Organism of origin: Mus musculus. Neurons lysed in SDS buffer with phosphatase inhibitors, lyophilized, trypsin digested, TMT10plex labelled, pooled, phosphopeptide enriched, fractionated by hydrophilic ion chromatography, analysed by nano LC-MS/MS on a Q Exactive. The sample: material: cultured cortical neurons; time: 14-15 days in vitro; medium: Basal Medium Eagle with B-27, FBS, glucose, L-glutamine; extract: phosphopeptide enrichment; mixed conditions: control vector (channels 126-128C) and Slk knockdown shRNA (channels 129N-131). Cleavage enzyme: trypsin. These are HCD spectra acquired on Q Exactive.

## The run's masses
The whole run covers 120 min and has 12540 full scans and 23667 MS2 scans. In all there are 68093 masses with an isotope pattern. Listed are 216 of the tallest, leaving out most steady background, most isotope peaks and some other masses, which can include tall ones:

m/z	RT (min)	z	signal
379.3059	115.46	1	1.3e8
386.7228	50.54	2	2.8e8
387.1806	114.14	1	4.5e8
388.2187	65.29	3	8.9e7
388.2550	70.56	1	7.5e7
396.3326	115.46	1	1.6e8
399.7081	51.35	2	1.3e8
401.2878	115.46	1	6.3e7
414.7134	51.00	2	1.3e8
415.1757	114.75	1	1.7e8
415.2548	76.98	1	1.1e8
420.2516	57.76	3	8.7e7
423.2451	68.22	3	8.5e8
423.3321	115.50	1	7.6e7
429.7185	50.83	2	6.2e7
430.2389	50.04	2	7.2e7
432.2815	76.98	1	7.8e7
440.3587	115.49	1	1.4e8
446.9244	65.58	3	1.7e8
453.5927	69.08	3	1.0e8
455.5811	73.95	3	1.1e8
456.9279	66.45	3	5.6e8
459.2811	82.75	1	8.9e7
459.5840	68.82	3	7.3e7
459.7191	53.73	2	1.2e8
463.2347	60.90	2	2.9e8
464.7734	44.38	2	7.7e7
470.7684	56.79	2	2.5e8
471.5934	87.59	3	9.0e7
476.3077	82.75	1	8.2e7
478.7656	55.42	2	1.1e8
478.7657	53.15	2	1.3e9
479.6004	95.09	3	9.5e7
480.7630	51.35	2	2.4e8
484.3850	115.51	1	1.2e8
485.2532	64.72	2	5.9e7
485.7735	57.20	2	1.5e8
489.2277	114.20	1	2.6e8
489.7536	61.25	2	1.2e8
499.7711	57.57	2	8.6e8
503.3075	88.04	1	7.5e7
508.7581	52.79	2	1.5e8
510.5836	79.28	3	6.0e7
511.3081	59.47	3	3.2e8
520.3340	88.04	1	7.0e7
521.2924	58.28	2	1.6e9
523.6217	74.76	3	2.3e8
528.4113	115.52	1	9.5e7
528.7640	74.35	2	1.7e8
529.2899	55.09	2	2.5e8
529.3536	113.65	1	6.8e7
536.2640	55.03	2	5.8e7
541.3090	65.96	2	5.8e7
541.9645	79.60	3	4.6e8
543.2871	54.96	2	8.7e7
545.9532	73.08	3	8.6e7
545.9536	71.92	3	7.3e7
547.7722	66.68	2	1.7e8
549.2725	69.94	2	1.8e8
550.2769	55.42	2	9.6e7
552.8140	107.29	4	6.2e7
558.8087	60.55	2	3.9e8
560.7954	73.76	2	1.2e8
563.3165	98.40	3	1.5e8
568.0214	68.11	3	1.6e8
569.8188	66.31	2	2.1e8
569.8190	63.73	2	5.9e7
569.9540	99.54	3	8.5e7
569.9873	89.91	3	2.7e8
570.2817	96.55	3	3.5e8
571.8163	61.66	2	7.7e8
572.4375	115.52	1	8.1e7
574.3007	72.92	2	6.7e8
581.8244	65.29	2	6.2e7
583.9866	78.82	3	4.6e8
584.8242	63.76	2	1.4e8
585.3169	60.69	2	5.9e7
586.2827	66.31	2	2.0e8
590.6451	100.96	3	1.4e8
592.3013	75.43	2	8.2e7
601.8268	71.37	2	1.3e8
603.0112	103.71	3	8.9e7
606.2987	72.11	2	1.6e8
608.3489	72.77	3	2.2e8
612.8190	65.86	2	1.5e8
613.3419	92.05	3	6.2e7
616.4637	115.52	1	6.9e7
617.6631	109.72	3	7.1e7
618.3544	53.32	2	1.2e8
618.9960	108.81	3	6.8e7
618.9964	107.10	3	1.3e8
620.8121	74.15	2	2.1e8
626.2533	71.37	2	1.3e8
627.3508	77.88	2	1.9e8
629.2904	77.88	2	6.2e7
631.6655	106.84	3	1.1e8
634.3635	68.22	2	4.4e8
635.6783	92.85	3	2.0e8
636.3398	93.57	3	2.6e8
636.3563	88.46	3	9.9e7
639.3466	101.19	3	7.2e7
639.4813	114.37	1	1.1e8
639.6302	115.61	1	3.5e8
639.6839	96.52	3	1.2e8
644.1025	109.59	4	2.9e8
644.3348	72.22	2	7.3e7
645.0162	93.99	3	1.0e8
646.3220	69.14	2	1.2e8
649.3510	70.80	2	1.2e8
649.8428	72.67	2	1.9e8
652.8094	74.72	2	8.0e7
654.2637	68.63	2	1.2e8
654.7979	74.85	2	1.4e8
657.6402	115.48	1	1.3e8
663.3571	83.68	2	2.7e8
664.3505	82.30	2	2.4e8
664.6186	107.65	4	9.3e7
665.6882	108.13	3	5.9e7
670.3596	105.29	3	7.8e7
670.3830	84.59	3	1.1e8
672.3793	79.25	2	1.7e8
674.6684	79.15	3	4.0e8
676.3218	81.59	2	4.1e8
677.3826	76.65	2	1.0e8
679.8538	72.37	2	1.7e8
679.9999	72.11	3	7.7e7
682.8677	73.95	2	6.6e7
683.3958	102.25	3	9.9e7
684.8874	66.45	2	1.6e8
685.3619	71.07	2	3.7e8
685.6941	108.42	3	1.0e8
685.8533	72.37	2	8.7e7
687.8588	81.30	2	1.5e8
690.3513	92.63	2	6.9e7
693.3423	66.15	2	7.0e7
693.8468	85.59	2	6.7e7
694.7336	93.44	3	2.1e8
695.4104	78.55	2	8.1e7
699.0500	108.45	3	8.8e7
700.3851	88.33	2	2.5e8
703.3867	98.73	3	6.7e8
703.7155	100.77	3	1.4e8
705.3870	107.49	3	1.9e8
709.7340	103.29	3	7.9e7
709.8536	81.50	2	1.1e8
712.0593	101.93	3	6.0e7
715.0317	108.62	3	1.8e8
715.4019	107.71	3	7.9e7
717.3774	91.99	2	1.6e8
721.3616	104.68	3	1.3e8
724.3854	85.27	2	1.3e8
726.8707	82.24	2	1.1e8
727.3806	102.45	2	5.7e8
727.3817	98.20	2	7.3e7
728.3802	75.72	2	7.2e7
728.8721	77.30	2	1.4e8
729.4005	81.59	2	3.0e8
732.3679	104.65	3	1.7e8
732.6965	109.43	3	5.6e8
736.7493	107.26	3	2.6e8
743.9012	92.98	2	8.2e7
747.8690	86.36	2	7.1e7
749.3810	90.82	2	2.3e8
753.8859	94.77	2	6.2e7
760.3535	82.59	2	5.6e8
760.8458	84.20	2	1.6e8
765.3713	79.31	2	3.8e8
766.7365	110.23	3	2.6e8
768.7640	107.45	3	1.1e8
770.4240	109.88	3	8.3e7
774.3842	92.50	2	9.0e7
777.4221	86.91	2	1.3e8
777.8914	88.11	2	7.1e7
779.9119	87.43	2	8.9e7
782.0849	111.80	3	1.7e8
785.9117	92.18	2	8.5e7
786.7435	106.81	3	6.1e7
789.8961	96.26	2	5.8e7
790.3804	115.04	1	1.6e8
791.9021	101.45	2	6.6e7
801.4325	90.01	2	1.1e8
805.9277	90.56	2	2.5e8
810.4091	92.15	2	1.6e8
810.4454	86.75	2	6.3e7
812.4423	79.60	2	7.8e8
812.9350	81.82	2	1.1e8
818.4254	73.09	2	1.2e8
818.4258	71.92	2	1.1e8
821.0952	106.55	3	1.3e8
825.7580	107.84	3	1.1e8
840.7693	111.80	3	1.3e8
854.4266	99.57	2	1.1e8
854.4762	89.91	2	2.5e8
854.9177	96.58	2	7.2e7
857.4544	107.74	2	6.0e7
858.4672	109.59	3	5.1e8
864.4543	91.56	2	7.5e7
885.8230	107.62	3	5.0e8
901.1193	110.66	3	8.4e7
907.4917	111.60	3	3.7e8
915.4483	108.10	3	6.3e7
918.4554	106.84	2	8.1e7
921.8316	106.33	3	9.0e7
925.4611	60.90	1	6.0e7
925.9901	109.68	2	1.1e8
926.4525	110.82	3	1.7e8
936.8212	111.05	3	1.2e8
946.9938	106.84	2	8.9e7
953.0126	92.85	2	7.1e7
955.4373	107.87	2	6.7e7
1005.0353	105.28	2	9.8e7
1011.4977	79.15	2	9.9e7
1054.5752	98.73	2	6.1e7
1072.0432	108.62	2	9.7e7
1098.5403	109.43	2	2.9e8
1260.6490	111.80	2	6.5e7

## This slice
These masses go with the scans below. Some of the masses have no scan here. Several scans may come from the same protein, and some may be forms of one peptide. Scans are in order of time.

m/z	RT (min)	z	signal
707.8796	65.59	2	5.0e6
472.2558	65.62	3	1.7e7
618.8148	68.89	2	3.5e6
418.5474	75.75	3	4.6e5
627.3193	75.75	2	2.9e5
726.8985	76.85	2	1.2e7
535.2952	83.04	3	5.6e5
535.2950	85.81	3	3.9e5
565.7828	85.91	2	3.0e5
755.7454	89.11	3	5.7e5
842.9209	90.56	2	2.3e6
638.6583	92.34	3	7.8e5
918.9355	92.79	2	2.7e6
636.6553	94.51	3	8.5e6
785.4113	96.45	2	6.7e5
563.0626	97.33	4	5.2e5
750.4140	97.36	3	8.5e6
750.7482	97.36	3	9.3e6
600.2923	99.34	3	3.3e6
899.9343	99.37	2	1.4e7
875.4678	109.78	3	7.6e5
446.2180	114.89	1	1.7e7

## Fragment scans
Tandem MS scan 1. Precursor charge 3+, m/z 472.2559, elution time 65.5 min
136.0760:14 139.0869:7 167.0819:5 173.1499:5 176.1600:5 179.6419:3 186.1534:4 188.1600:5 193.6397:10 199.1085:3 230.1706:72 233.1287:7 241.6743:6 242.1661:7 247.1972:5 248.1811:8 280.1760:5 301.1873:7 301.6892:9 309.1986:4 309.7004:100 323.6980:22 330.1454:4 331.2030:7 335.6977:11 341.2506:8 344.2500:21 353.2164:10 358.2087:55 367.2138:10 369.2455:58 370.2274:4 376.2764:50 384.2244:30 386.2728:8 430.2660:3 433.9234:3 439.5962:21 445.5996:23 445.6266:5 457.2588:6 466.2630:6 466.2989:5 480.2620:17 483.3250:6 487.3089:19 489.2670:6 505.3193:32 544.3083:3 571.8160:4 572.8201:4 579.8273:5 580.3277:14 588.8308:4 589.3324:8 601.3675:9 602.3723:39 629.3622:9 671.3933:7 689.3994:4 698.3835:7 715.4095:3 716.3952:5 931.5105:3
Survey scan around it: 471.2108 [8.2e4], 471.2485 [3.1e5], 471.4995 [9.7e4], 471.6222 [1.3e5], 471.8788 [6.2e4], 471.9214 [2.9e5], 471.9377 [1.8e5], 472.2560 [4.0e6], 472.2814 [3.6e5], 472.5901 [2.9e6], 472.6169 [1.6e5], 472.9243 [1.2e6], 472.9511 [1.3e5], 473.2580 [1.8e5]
Fragment ions: 376.2764 -> y1 +K(tmt), 505.3193 -> y2 +E, 602.3723 -> y3 +P, 301.6892 -> y3²⁺, 386.2728 -> b1 +(tmt)-R, 193.6397 -> b1²⁺, 483.3250 -> b2 +P, 242.1661 -> b2²⁺, 323.6980 -> b3²⁺ +Y, 487.3089 -> y2-H2O, 671.3933 -> y4-H3PO4, 931.5105 -> y6-H3PO4, 466.2630 -> y6-H3PO4²⁺, 466.2989 -> b2-NH3, 629.3622 -> b3-NH3, 715.4095 -> b4-H3PO4, 358.2087 -> b4-H3PO4²⁺, 439.5962 -> precursor-H3PO4³⁺, 136.0760 -> immonium Y, 230.1706 -> tag ion
First choice: (tmt)-RPYS(ph)PEK(tmt) (99%)
Protein: Nuclear cap-binding protein subunit 3 (Ncbp3, Q8BZR9)

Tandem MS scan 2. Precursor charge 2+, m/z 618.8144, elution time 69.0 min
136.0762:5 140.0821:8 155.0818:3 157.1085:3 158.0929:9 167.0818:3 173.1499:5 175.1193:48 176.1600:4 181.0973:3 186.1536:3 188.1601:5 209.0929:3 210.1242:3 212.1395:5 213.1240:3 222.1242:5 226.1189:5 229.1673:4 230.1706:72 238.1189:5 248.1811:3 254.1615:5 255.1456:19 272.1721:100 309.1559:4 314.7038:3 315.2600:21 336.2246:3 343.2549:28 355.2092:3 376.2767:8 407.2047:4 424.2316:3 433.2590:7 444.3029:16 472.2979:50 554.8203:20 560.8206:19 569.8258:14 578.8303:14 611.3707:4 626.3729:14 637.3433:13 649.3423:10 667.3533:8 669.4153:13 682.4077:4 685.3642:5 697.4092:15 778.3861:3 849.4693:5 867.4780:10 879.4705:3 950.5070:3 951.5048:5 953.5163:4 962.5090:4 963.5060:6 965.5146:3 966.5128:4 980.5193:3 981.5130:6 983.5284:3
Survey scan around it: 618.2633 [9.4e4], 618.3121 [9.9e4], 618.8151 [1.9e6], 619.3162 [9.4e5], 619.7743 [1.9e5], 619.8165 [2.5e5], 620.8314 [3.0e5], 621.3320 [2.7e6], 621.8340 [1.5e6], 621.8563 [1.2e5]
Fragment ions: 175.1193 -> y1 +R, 272.1721 -> y2 +P, 343.2549 -> b1 +(tmt)-I, 472.2979 -> b2 +E, 626.3729 -> b4 +PG, 697.4092 -> b5 +A, 157.1085 -> y1-H2O, 158.0929 -> y1-NH3, 254.1615 -> y2-H2O, 255.1456 -> y2-NH3, 355.2092 -> y3-H3PO4, 667.3533 -> y7-H3PO4, 867.4780 -> b7-H3PO4, 315.2600 -> a1, 444.3029 -> a2, 669.4153 -> a5, 569.8258 -> precursor-H3PO4²⁺, 155.0818 -> int. PG, 226.1189 -> int. PGA, 230.1706 -> tag ion
First choice: (tmt)-IEPGAST(ph)PR (98%)
Protein: Ras-specific guanine nucleotide-releasing factor RalGPS2 (Ralgps2, Q9ERD6)

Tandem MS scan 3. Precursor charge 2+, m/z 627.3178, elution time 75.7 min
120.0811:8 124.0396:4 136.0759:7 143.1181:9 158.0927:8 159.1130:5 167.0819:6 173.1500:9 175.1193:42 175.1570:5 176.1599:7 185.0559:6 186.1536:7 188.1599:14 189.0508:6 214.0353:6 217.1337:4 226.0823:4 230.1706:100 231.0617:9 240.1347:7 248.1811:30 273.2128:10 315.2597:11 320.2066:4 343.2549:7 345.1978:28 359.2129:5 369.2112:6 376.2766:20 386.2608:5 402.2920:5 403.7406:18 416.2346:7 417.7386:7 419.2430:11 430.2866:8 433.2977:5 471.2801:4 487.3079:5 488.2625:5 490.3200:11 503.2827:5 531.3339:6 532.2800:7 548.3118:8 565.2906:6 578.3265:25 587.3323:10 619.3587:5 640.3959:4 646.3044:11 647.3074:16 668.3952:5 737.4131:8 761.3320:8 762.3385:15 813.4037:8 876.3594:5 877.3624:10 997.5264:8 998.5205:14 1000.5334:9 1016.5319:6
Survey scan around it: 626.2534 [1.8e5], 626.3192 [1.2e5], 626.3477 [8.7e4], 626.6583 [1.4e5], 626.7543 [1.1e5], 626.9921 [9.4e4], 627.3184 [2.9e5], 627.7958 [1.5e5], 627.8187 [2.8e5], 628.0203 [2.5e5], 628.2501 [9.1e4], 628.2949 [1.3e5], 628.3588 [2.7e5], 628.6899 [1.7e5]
Fragment ions: 175.1193 -> y1 +R, 419.2430 -> y3 +PF, 343.2549 -> b1 +(tmt)-L, 430.2866 -> b2 +S, 531.3339 -> b3 +T, 668.3952 -> b4 +H, 158.0927 -> y1-NH3, 488.2625 -> y4-H3PO4, 813.4037 -> y7-H3PO4, 737.4131 -> b5-H3PO4, 369.2112 -> b5-H3PO4²⁺, 417.7386 -> b6-H3PO4²⁺, 315.2597 -> a1, 402.2920 -> a2, 640.3959 -> a4, 578.3265 -> precursor-H3PO4²⁺, 120.0811 -> immonium F, 230.1706 -> tag ion
First choice: (tmt)-LSTHS(ph)PFR (99%)
Protein: Protein 4.1 (Epb41, P48193)

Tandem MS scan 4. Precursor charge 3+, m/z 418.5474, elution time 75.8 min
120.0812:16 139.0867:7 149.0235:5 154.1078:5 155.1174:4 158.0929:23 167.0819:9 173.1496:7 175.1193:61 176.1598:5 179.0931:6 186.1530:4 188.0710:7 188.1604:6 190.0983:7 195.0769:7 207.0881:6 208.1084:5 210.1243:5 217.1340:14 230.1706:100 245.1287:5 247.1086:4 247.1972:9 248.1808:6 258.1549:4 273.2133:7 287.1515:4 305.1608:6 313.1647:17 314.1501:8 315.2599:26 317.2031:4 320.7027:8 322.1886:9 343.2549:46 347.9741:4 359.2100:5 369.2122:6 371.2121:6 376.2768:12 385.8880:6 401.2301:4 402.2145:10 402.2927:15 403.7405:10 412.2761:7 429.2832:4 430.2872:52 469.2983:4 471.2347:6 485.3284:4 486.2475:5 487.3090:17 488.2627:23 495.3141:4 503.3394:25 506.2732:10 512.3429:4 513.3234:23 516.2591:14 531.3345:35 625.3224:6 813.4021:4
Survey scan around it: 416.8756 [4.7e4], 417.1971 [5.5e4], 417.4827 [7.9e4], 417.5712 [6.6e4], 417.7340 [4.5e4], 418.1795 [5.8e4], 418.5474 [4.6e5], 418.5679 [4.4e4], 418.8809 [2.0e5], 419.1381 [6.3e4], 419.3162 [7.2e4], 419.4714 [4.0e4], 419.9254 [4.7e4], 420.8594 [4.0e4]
The same neutral mass as scan 3, at another charge and at about the same time. The peaks in common include that scan's b1, b2, b3 and y1.
Fragment ions: 175.1193 -> y1 +R, 322.1886 -> y2 +F, 210.1243 -> y3²⁺ +P, 343.2549 -> b1 +(tmt)-L, 430.2872 -> b2 +S, 531.3345 -> b3 +T, 158.0929 -> y1-NH3, 305.1608 -> y2-NH3, 401.2301 -> y3-H2O, 402.2145 -> y3-NH3, 488.2627 -> y4-H3PO4, 625.3224 -> y5-H3PO4, 313.1647 -> y5-H3PO4²⁺, 813.4021 -> y7-H3PO4, 412.2761 -> b2-H2O, 513.3234 -> b3-H2O, 369.2122 -> b5-H3PO4²⁺, 315.2599 -> a1, 402.2927 -> a2, 503.3394 -> a3, 385.8880 -> precursor-H3PO4³⁺, 217.1340 -> int. PF-CO, 245.1287 -> int. PF, 120.0812 -> immonium F, 230.1706 -> tag ion
First choice: (tmt)-LSTHS(ph)PFR (99%)
Protein: Protein 4.1 (Epb41, P48193)

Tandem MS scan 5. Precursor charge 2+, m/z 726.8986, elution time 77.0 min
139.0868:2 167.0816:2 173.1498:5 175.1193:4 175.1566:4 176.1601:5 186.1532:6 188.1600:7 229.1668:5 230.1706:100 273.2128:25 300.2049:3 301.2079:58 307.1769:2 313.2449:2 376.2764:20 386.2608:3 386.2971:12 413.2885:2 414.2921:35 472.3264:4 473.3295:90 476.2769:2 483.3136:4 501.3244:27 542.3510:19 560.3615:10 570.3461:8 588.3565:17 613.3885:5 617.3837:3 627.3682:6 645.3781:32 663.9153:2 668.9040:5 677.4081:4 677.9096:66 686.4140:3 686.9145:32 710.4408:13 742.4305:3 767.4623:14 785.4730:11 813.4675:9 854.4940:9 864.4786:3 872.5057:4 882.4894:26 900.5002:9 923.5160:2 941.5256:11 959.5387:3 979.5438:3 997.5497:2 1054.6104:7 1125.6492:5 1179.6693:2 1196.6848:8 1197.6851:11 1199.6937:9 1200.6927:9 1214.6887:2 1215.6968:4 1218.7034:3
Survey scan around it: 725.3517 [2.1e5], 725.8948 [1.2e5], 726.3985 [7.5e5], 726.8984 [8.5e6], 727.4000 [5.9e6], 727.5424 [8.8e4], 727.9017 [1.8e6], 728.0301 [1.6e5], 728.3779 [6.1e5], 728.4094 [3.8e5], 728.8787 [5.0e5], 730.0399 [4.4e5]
Fragment ions: 376.2764 -> y1 +K(tmt), 473.3295 -> y2 +P, 301.2079 -> b1 +(tmt)-A, 414.2921 -> b2 +L, 501.3244 -> b3 +S, 588.3565 -> b4 +S, 645.3781 -> b5 +G, 742.4305 -> b6 +P, 813.4675 -> b7 +A, 542.3510 -> y3-H3PO4, 613.3885 -> y4-H3PO4, 710.4408 -> y5-H3PO4, 767.4623 -> y6-H3PO4, 854.4940 -> y7-H3PO4, 941.5256 -> y8-H3PO4, 1054.6104 -> y9-H3PO4, 483.3136 -> b3-H2O, 570.3461 -> b4-H2O, 627.3682 -> b5-H2O, 882.4894 -> b8-H3PO4, 979.5438 -> b9-H3PO4, 273.2128 -> a1, 386.2971 -> a2, 560.3615 -> a4, 617.3837 -> a5, 785.4730 -> a7, 677.9096 -> precursor-H3PO4²⁺, 230.1706 -> tag ion
First choice: (tmt)-ALSSGPAS(ph)PK(tmt) (99%)
Protein: Cryptochrome-2 (Cry2, Q9R194)

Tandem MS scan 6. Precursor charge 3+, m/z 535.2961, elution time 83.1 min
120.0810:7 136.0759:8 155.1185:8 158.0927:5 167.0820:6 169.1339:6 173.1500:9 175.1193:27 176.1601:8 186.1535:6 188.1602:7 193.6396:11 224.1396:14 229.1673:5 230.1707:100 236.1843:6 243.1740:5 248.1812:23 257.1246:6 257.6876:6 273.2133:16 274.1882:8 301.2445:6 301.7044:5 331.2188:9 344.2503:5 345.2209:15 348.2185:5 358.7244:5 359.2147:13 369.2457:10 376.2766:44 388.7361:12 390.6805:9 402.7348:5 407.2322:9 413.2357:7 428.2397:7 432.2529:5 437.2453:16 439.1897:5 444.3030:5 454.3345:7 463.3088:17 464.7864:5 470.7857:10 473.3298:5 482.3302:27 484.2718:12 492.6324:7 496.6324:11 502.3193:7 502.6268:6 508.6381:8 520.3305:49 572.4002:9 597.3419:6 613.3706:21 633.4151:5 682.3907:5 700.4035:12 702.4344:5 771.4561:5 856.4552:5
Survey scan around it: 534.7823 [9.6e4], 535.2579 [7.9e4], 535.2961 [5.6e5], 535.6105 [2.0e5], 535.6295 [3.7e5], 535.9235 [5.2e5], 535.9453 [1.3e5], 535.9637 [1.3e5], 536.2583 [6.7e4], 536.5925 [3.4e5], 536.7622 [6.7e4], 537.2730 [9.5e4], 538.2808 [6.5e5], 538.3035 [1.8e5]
Fragment ions: 376.2766 -> y1 +K(tmt), 463.3088 -> y2 +S, 520.3305 -> y3 +G, 633.4151 -> y4 +L, 193.6396 -> b1²⁺ +(tmt)-R, 359.2147 -> b4²⁺ +LMS, 402.7348 -> b5²⁺ +S, 502.3193 -> y3-H2O, 702.4344 -> y5-H3PO4, 482.3302 -> b2-NH3, 613.3706 -> b3-NH3, 700.4035 -> b4-NH3, 437.2453 -> b6-H3PO4²⁺, 230.1707 -> tag ion
First choice: (tmt)-RLMSSS(ph)LGSK(tmt) (90%); (tmt)-RLMSS(ph)SLGSK(tmt) (5%)
Protein: CLIP-associating protein 1 (Clasp1, Q80TV8)

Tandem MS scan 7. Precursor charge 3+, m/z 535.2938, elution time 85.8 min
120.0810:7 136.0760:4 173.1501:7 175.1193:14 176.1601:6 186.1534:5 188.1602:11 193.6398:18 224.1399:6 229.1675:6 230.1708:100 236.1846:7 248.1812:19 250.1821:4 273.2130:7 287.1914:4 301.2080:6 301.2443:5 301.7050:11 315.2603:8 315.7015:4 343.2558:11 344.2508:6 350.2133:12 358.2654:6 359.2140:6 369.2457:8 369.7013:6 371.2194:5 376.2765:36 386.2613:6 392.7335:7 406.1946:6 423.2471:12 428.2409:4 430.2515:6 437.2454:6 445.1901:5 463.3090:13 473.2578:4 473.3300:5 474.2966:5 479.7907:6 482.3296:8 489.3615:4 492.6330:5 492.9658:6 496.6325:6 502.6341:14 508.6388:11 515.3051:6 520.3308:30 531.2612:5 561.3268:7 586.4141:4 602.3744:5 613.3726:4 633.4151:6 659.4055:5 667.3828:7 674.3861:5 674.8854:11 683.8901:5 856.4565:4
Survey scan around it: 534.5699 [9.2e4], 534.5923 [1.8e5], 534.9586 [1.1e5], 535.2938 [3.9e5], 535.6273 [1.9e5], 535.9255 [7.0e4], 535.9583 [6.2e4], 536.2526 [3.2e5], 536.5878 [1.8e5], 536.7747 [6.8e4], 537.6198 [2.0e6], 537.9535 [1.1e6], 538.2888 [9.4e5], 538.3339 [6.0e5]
Same precursor as scan 6, but 3 min later. A modification may sit on another residue here, which would move the fragments between the two sites. The peaks in common include that scan's b1²⁺, y1, y2, y3 and y4.
Fragment ions: 376.2765 -> y1 +K(tmt), 463.3090 -> y2 +S, 520.3308 -> y3 +G, 633.4151 -> y4 +L, 193.6398 -> b1²⁺ +(tmt)-R, 250.1821 -> b2²⁺ +L, 315.7015 -> b3²⁺ +M, 358.2654 -> y1-H2O, 482.3296 -> b2-NH3, 613.3726 -> b3-NH3, 350.2133 -> b4-H3PO4²⁺, 437.2454 -> b6-H3PO4²⁺, 502.6341 -> precursor-H3PO4³⁺, 230.1708 -> tag ion
First choice: (tmt)-RLMS(ph)SSLGSK(tmt) (90%); (tmt)-RLMSSS(ph)LGSK(tmt) (5%)
Protein: CLIP-associating protein 1 (Clasp1, Q80TV8)

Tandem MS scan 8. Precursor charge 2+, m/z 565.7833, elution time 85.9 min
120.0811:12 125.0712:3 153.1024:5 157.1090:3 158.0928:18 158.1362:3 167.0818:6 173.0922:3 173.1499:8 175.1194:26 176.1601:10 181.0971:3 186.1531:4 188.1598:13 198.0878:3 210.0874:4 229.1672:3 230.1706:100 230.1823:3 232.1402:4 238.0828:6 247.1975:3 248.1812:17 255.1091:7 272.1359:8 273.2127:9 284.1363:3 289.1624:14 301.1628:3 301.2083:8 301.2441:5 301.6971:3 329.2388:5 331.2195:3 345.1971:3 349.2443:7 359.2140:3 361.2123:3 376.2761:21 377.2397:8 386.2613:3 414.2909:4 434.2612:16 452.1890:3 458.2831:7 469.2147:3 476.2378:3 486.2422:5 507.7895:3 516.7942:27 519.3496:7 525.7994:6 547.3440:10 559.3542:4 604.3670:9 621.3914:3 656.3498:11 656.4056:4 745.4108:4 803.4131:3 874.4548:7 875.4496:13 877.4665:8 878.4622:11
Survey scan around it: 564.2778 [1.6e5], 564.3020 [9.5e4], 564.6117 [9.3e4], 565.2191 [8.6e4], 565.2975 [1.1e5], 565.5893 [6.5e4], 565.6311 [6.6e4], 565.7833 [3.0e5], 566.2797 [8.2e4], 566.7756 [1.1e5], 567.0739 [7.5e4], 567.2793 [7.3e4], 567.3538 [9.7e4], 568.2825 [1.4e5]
Fragment ions: 175.1194 -> y1 +R, 232.1402 -> y2 +G, 377.2397 -> b1 +(tmt)-F, 434.2612 -> b2 +G, 547.3440 -> b3 +L, 604.3670 -> b4 +G, 157.1090 -> y1-H2O, 158.0928 -> y1-NH3, 301.1628 -> y3-H3PO4, 486.2422 -> y5-H3PO4, 656.3498 -> y7-H3PO4, 349.2443 -> a1, 519.3496 -> a3, 516.7942 -> precursor-H3PO4²⁺, 120.0811 -> immonium F, 230.1706 -> tag ion
First choice: (tmt)-FGLGQS(ph)GR (99%)
Protein: CLIP-associating protein 1 (Clasp1, Q80TV8)

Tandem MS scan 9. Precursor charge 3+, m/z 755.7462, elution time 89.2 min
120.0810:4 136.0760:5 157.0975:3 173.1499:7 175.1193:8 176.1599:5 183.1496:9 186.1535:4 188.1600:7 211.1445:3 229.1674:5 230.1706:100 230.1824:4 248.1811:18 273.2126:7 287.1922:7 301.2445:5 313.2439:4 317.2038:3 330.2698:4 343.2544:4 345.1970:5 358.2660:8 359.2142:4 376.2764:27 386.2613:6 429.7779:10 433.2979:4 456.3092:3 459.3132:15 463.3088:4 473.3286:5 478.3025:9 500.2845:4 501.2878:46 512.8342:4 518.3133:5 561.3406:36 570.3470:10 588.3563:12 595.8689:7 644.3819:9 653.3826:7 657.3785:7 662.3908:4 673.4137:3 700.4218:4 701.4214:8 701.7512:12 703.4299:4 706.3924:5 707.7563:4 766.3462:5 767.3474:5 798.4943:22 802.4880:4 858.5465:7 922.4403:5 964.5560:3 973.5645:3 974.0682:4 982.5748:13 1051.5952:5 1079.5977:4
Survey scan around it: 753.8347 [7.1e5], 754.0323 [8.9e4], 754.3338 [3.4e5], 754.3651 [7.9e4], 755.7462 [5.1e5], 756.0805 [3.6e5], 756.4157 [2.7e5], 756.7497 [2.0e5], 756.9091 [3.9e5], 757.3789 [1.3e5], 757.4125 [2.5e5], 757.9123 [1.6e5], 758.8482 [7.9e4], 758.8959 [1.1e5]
Fragment ions: 376.2764 -> y1 +K(tmt), 287.1922 -> b1 +(tmt)-G, 386.2613 -> b2 +V, 501.2878 -> b3 +D, 858.5465 -> b4 +K(tmt), 429.7779 -> b4²⁺, 478.3025 -> b5²⁺ +P, 459.3132 -> y2-CH4SO, 588.3563 -> y3-CH4SO, 798.4943 -> y5-CH4SO, 982.5748 -> y7-CH4SO, 518.3133 -> b6-NH3²⁺, 561.3406 -> b7-H3PO4²⁺, 653.3826 -> b9-H3PO4²⁺, 358.2660 -> a2, 570.3470 -> int. DK(tmt)P, 230.1706 -> tag ion
First choice: (tmt)-GVDK(tmt)PPS(ph)PSPIEM(ox)K(tmt) (75%); (tmt)-GVDK(tmt)PPSPS(ph)PIEM(ox)K(tmt) (25%)
Protein: BCL11 transcription factor A (Bcl11a, Q9QYE3)

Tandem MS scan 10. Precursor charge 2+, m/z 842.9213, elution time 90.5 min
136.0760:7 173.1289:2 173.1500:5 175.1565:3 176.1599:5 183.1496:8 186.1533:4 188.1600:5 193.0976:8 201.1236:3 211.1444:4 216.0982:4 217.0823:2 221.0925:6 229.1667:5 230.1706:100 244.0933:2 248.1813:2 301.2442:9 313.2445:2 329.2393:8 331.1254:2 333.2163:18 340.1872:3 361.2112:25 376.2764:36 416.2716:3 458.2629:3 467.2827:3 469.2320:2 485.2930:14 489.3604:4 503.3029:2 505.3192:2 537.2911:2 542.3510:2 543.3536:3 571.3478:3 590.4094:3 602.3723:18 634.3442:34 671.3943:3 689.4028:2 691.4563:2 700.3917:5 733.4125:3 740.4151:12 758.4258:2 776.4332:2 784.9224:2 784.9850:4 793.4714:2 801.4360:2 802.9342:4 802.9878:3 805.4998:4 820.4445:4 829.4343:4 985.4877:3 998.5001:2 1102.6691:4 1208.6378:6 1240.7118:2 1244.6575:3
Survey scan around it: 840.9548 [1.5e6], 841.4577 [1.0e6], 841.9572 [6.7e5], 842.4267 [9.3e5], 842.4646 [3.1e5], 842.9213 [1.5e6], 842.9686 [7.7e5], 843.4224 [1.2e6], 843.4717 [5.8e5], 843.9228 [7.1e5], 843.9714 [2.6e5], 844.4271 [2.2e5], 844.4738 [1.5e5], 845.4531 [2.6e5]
Fragment ions: 376.2764 -> y1 +K(tmt), 505.3192 -> y2 +E, 602.3723 -> y3 +P, 689.4028 -> y4 +S, 361.2112 -> b1 +(tmt)-M, 458.2629 -> b2 +P, 571.3478 -> b3 +I, 700.3917 -> b4 +E, 829.4343 -> b5 +E, 671.3943 -> y4-H2O, 758.4258 -> y5-H3PO4, 985.4877 -> b7-H3PO4, 333.2163 -> a1, 543.3536 -> a3, 801.4360 -> a5, 340.1872 -> int. PIE, 469.2320 -> int. PIEE, 230.1706 -> tag ion
First choice: (tmt)-MPIEES(ph)SPEK(tmt) (80%); (tmt)-MPIEESS(ph)PEK(tmt) (20%)
Protein: Nuclear receptor corepressor 1 (Ncor1, Q60974)

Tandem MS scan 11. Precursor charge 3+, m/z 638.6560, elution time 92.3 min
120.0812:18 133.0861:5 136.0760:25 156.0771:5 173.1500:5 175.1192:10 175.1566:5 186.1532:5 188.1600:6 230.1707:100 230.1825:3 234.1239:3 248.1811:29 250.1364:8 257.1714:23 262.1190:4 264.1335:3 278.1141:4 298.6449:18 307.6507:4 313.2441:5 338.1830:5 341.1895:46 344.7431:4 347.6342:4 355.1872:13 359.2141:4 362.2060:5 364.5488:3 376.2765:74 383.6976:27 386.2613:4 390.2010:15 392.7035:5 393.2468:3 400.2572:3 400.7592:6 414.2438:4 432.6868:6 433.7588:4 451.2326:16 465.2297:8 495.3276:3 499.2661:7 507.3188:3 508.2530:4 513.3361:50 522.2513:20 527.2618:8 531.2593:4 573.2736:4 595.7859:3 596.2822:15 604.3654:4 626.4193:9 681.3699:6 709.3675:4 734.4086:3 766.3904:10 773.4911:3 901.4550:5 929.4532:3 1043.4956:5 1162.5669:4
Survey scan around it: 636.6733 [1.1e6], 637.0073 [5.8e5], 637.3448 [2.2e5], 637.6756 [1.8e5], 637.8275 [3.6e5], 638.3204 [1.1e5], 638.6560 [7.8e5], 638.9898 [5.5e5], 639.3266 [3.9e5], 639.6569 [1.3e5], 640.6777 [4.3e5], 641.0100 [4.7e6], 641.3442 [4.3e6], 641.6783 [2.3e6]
Fragment ions: 376.2765 -> y1 +K(tmt), 513.3361 -> y2 +H, 257.1714 -> y2²⁺, 626.4193 -> y3 +I, 773.4911 -> y4 +F, 390.2010 -> b1 +(tmt)-C(cam), 527.2618 -> b2 +H, 264.1335 -> b2²⁺, 347.6342 -> b3²⁺ +S(ph), 432.6868 -> b5²⁺ +LG, 495.3276 -> y2-H2O, 596.2822 -> b3-H3PO4, 298.6449 -> b3-H3PO4²⁺, 709.3675 -> b4-H3PO4, 355.1872 -> b4-H3PO4²⁺, 766.3904 -> b5-H3PO4, 383.6976 -> b5-H3PO4²⁺, 929.4532 -> b6-H3PO4, 465.2297 -> b6-H3PO4²⁺, 1043.4956 -> b7-H3PO4, 522.2513 -> b7-H3PO4²⁺, 595.7859 -> b8-H3PO4²⁺, 362.2060 -> a1, 499.2661 -> a2, 234.1239 -> int. NF-CO, 262.1190 -> int. NF, 278.1141 -> int. YN, 120.0812 -> immonium F, 136.0760 -> immonium Y, 230.1707 -> tag ion
First choice: (tmt)-C(cam)HS(ph)LGYNFIHK(tmt) (99%)
Protein: Ras-specific guanine nucleotide-releasing factor RalGPS2 (Ralgps2, Q9ERD6)

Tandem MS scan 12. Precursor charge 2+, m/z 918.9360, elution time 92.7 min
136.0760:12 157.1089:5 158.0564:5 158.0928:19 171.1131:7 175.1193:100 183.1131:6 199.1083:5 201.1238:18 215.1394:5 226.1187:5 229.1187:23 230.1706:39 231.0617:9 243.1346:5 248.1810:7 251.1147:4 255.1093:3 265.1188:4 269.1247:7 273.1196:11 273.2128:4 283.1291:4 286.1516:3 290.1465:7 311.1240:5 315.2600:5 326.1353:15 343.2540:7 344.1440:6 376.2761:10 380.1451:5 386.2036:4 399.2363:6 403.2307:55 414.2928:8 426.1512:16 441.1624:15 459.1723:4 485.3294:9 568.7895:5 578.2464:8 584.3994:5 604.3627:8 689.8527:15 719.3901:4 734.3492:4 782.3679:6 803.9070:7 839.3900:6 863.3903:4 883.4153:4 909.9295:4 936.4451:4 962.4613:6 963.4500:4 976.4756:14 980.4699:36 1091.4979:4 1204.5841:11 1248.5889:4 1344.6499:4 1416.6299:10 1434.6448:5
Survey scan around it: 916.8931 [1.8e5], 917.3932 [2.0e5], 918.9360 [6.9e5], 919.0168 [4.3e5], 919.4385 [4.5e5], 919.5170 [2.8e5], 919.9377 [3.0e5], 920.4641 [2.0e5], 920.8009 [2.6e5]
Fragment ions: no ion series assigned
First choice: no reliable match

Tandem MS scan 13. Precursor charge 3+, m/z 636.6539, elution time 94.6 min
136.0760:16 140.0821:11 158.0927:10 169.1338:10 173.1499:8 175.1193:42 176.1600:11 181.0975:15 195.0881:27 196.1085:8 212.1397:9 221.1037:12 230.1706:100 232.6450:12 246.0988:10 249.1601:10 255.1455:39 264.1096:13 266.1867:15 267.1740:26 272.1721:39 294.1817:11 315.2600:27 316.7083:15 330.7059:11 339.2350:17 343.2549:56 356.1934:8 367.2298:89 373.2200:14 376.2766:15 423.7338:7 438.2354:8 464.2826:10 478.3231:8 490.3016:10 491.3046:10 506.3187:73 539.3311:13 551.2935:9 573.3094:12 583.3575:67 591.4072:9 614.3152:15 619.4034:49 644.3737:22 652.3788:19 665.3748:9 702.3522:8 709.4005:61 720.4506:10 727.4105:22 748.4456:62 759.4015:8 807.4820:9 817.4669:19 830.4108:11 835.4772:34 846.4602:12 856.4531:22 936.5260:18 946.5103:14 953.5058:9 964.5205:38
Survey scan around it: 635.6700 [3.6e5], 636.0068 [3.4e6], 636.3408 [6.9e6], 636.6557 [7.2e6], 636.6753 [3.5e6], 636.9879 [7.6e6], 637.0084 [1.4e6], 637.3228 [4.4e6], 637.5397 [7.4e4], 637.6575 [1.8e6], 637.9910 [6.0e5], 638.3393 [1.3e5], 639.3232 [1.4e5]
Fragment ions: 175.1193 -> y1 +R, 272.1721 -> y2 +P, 373.2200 -> y3 +T, 583.3575 -> y5 +PL, 343.2549 -> b1 +(tmt)-I, 506.3187 -> b2 +Y, 619.4034 -> b3 +L, 748.4456 -> b4 +E, 835.4772 -> b5 +S, 964.5205 -> b6 +E, 551.2935 -> b7²⁺ +H, 158.0927 -> y1-NH3, 255.1455 -> y2-NH3, 356.1934 -> y3-NH3, 652.3788 -> y6-H3PO4, 709.4005 -> y7-H3PO4, 846.4602 -> y8-H3PO4, 423.7338 -> y8-H3PO4²⁺, 817.4669 -> b5-H2O, 946.5103 -> b6-H2O, 614.3152 -> b9-H3PO4²⁺, 315.2600 -> a1, 478.3231 -> a2, 591.4072 -> a3, 720.4506 -> a4, 807.4820 -> a5, 936.5260 -> a6, 195.0881 -> int. HG, 136.0760 -> immonium Y, 230.1706 -> tag ion
First choice: (tmt)-IYLESEHGS(ph)PLTPR (99%)
Protein: BCL11 transcription factor A (Bcl11a, Q9QYE3)

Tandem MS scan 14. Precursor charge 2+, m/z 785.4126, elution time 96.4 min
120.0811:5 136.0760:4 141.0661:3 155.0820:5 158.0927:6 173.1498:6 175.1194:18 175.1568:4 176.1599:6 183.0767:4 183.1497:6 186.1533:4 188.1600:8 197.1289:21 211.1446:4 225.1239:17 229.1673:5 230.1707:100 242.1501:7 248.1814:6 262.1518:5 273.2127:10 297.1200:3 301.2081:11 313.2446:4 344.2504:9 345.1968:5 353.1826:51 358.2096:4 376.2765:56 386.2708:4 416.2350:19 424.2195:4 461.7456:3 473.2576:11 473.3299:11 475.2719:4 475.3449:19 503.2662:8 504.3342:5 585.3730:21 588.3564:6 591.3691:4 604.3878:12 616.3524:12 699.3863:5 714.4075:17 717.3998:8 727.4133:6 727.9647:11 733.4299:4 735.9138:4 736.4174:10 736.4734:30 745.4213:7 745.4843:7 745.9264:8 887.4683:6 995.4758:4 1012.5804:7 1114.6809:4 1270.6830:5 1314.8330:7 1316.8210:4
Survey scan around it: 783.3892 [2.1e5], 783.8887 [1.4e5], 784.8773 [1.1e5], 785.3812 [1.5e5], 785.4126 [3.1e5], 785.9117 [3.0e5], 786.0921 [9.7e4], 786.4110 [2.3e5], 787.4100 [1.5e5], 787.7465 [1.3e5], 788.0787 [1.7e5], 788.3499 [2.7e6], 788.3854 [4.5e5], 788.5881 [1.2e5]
Fragment ions: 175.1194 -> y1 +R, 262.1518 -> y2 +S, 585.3730 -> y5 +PIL, 301.2081 -> b1 +(tmt)-A, 416.2350 -> b2 +D, 503.2662 -> b3 +S, 616.3524 -> b4 +L, 717.3998 -> b5 +T, 158.0927 -> y1-NH3, 358.2096 -> y3-NH3, 699.3863 -> b5-H2O, 887.4683 -> b7-H3PO4, 273.2127 -> a1, 475.2719 -> a3, 588.3564 -> a4, 736.4174 -> precursor-H3PO4²⁺, 230.1707 -> tag ion
First choice: (tmt)-ADSLTTS(ph)PILSR (90%); (tmt)-ADSLTT(ph)SPILSR (5%)
Protein: Protein inturned (Intu, Q059U7)

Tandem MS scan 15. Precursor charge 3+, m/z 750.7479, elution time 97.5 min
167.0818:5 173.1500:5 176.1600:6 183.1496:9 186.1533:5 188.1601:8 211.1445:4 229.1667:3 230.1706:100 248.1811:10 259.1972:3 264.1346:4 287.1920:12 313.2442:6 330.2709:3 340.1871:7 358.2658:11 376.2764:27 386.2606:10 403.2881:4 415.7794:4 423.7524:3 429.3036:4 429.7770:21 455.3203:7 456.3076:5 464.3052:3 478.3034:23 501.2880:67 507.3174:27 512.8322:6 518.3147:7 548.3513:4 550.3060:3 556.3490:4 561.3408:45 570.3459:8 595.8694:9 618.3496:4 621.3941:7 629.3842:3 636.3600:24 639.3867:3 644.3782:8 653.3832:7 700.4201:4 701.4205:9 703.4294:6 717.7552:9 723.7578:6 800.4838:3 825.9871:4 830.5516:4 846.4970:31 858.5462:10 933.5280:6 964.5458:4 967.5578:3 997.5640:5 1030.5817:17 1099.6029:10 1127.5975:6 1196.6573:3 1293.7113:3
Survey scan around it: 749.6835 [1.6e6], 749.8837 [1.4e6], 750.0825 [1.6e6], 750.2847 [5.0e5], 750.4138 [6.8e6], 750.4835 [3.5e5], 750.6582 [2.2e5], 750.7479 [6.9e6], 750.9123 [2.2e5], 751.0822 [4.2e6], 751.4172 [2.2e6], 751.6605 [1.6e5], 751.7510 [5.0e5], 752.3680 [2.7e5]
Fragment ions: 376.2764 -> y1 +K(tmt), 507.3174 -> y2 +M, 636.3600 -> y3 +E, 846.4970 -> y5 +PI, 423.7524 -> y5²⁺, 933.5280 -> y6 +S, 1030.5817 -> y7 +P, 287.1920 -> b1 +(tmt)-G, 386.2606 -> b2 +V, 501.2880 -> b3 +D, 858.5462 -> b4 +K(tmt), 429.7770 -> b4²⁺, 478.3034 -> b5²⁺ +P, 618.3496 -> y3-H2O, 1099.6029 -> y8-H3PO4, 550.3060 -> y8-H3PO4²⁺, 1196.6573 -> y9-H3PO4, 1293.7113 -> y10-H3PO4, 825.9871 -> y11-H3PO4²⁺, 518.3147 -> b6-NH3²⁺, 561.3408 -> b7-H3PO4²⁺, 653.3832 -> b9-H3PO4²⁺, 259.1972 -> a1, 358.2658 -> a2, 830.5516 -> a4, 717.7552 -> precursor-H3PO4³⁺, 183.1496 -> int. PI-CO, 211.1445 -> int. PI, 340.1871 -> int. PIE, 455.3203 -> int. K(tmt)P, 570.3459 -> int. DK(tmt)P, 230.1706 -> tag ion
First choice: (tmt)-GVDK(tmt)PPS(ph)PSPIEMK(tmt) as its M+1 isotope (99%)
Protein: BCL11 transcription factor A (Bcl11a, Q9QYE3)

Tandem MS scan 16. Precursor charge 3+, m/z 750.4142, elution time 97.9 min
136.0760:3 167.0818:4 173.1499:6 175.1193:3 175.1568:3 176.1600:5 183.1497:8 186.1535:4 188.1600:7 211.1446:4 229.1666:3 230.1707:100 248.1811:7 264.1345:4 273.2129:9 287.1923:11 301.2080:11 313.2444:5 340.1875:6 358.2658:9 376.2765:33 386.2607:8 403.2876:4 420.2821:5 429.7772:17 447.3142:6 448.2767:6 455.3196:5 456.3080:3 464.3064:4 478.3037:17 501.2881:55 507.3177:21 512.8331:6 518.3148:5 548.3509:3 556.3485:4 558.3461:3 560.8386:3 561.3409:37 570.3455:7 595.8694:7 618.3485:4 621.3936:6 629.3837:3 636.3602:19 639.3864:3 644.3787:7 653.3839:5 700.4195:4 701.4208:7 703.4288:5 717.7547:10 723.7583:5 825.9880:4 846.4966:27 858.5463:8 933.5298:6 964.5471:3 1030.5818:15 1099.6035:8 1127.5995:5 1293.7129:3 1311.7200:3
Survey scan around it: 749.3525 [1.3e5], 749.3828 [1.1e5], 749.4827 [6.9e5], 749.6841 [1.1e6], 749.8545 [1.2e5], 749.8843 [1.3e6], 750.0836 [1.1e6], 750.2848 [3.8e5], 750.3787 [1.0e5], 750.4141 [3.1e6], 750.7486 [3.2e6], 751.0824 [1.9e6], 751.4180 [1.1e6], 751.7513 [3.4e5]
Fragment ions: 376.2765 -> y1 +K(tmt), 507.3177 -> y2 +M, 636.3602 -> y3 +E, 846.4966 -> y5 +PI, 933.5298 -> y6 +S, 1030.5818 -> y7 +P, 287.1923 -> b1 +(tmt)-G, 386.2607 -> b2 +V, 501.2881 -> b3 +D, 858.5463 -> b4 +K(tmt), 429.7772 -> b4²⁺, 478.3037 -> b5²⁺ +P, 618.3485 -> y3-H2O, 1099.6035 -> y8-H3PO4, 1293.7129 -> y10-H3PO4, 825.9880 -> y11-H3PO4²⁺, 518.3148 -> b6-NH3²⁺, 561.3409 -> b7-H3PO4²⁺, 653.3839 -> b9-H3PO4²⁺, 358.2658 -> a2, 717.7547 -> precursor-H3PO4³⁺, 183.1497 -> int. PI-CO, 211.1446 -> int. PI, 340.1875 -> int. PIE, 455.3196 -> int. K(tmt)P, 570.3455 -> int. DK(tmt)P, 230.1707 -> tag ion
First choice: (tmt)-GVDK(tmt)PPS(ph)PSPIEMK(tmt) (99%)
Protein: BCL11 transcription factor A (Bcl11a, Q9QYE3)

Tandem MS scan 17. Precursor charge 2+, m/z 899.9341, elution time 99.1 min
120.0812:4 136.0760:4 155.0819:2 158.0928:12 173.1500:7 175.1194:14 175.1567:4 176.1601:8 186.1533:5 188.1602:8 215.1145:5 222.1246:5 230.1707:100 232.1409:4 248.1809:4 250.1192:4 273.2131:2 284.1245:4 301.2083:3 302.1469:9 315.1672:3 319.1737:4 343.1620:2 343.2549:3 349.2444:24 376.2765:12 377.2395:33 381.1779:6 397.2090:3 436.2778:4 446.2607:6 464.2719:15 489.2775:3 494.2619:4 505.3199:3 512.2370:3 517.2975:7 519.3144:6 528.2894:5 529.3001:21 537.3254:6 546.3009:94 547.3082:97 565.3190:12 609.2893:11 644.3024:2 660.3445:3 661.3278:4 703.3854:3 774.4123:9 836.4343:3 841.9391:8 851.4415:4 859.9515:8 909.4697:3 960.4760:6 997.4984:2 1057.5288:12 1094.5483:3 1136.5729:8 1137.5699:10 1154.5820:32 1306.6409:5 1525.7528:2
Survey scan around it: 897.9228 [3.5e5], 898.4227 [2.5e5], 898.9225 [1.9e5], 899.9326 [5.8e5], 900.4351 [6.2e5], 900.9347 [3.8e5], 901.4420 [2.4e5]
Fragment ions: 175.1194 -> y1 +R, 232.1409 -> y2 +G, 319.1737 -> y3 +S, 489.2775 -> y5 +GI, 546.3009 -> y6 +G, 661.3278 -> y7 +D, 774.4123 -> y8 +L, 960.4760 -> y10 +GE, 1057.5288 -> y11 +P, 1154.5820 -> y12 +P, 377.2395 -> b1 +(tmt)-F, 464.2719 -> b2 +S, 158.0928 -> y1-NH3, 215.1145 -> y2-NH3, 302.1469 -> y3-NH3, 528.2894 -> y6-H2O, 644.3024 -> y7-NH3, 1136.5729 -> y12-H2O, 446.2607 -> b2-H2O, 547.3082 -> b3-H3PO4, 349.2444 -> a1, 436.2778 -> a2, 155.0819 -> int. PG, 284.1245 -> int. PGE, 315.1672 -> int. GGIS, 343.1620 -> int. LDGG, 381.1779 -> int. PPGE, 397.2090 -> int. PGEL, 494.2619 -> int. PPGEL, 512.2370 -> int. PGELD, 609.2893 -> int. PPGELD, 120.0812 -> immonium F, 230.1707 -> tag ion, 1137.5699 -> y12-H2O+i
First choice: (tmt)-FST(ph)PPGELDGGISGR (98%)
Protein: BCL11 transcription factor A (Bcl11a, Q9QYE3)

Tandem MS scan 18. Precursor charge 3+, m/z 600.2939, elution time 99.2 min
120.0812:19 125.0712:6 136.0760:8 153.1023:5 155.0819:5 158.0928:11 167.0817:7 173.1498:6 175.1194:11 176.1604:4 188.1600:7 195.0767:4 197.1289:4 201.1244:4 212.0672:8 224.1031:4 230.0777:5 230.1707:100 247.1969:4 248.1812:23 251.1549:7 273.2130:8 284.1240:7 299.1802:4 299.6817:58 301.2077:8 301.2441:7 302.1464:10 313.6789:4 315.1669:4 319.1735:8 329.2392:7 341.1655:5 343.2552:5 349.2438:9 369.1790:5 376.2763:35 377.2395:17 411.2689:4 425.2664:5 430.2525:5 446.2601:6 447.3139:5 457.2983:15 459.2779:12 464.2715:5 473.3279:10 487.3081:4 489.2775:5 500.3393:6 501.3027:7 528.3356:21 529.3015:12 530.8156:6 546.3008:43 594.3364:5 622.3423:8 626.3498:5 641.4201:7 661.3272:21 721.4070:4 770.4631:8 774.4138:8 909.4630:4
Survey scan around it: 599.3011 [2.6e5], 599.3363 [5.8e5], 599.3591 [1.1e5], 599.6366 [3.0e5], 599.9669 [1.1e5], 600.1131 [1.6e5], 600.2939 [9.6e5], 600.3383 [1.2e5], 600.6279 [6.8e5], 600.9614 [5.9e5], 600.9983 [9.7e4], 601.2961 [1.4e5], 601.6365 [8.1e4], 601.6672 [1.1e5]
Same neutral mass as scan 17, at another charge and at about the same time. The peaks in common include that scan's b1, b2, y1, y3, y5, y6, y7 and y8.
Fragment ions: 175.1194 -> y1 +R, 319.1735 -> y3 +SG, 489.2775 -> y5 +GI, 546.3008 -> y6 +G, 661.3272 -> y7 +D, 774.4138 -> y8 +L, 377.2395 -> b1 +(tmt)-F, 464.2715 -> b2 +S, 158.0928 -> y1-NH3, 302.1464 -> y3-NH3, 446.2601 -> b2-H2O, 349.2438 -> a1, 230.0777 -> int. DGG, 284.1240 -> int. PGE, 315.1669 -> int. GGIS, 120.0812 -> immonium F, 230.1707 -> tag ion
First choice: (tmt)-FST(ph)PPGELDGGISGR (98%)
Protein: BCL11 transcription factor A (Bcl11a, Q9QYE3)

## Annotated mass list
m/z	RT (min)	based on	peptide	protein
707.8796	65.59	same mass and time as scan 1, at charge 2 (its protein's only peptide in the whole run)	(tmt)-RPYS(ph)PEK(tmt)	Ncbp3 (rests on one peptide)
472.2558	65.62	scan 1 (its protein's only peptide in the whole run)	(tmt)-RPYS(ph)PEK(tmt)	Ncbp3 (rests on one peptide)
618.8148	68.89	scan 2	(tmt)-IEPGAST(ph)PR	Ralgps2
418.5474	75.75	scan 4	(tmt)-LSTHS(ph)PFR	Epb41
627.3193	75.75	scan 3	(tmt)-LSTHS(ph)PFR	Epb41
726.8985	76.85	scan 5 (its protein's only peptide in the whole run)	(tmt)-ALSSGPAS(ph)PK(tmt)	Cry2 (rests on one peptide)
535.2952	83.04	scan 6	(tmt)-RLMSSS(ph)LGSK(tmt) (site uncertain)	Clasp1
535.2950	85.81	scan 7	(tmt)-RLMS(ph)SSLGSK(tmt) (site uncertain)	Clasp1
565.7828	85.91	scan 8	(tmt)-FGLGQS(ph)GR	Clasp1
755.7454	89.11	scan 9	(tmt)-GVDK(tmt)PPS(ph)PSPIEM(ox)K(tmt) (site uncertain)	Bcl11a
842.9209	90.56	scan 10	(tmt)-MPIEES(ph)SPEK(tmt) (site uncertain)	Ncor1
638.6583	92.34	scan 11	(tmt)-C(cam)HS(ph)LGYNFIHK(tmt)	Ralgps2
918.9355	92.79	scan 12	unknown	-
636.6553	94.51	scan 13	(tmt)-IYLESEHGS(ph)PLTPR	Bcl11a
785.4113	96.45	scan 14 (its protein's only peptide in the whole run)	(tmt)-ADSLTTS(ph)PILSR (site uncertain)	Intu (rests on one peptide)
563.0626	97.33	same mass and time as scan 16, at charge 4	(tmt)-GVDK(tmt)PPS(ph)PSPIEMK(tmt)	Bcl11a
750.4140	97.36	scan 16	(tmt)-GVDK(tmt)PPS(ph)PSPIEMK(tmt)	Bcl11a
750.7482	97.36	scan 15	(tmt)-GVDK(tmt)PPS(ph)PSPIEMK(tmt) as its M+1 isotope	Bcl11a
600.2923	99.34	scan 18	(tmt)-FST(ph)PPGELDGGISGR	Bcl11a
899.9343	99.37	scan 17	(tmt)-FST(ph)PPGELDGGISGR	Bcl11a
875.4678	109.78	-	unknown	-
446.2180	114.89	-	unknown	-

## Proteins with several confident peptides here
- Scans 2 and 11: 2 peptides of Ras-specific guanine nucleotide-releasing factor RalGPS2 (Ralgps2, Q9ERD6). These scans cover residues 284-292 and 348-358 of its 590 residues.
- Scans 6, 7 and 8: 2 peptides of CLIP-associating protein 1 (Clasp1, Q80TV8). These scans cover residues 277-286 and 773-780 of its 1535 residues.
- Scans 9, 13, 15, 16, 17 and 18: 3 peptides of BCL11 transcription factor A (Bcl11a, Q9QYE3). These scans cover residues 80-93, 197-210 and 699-713 of its 835 residues.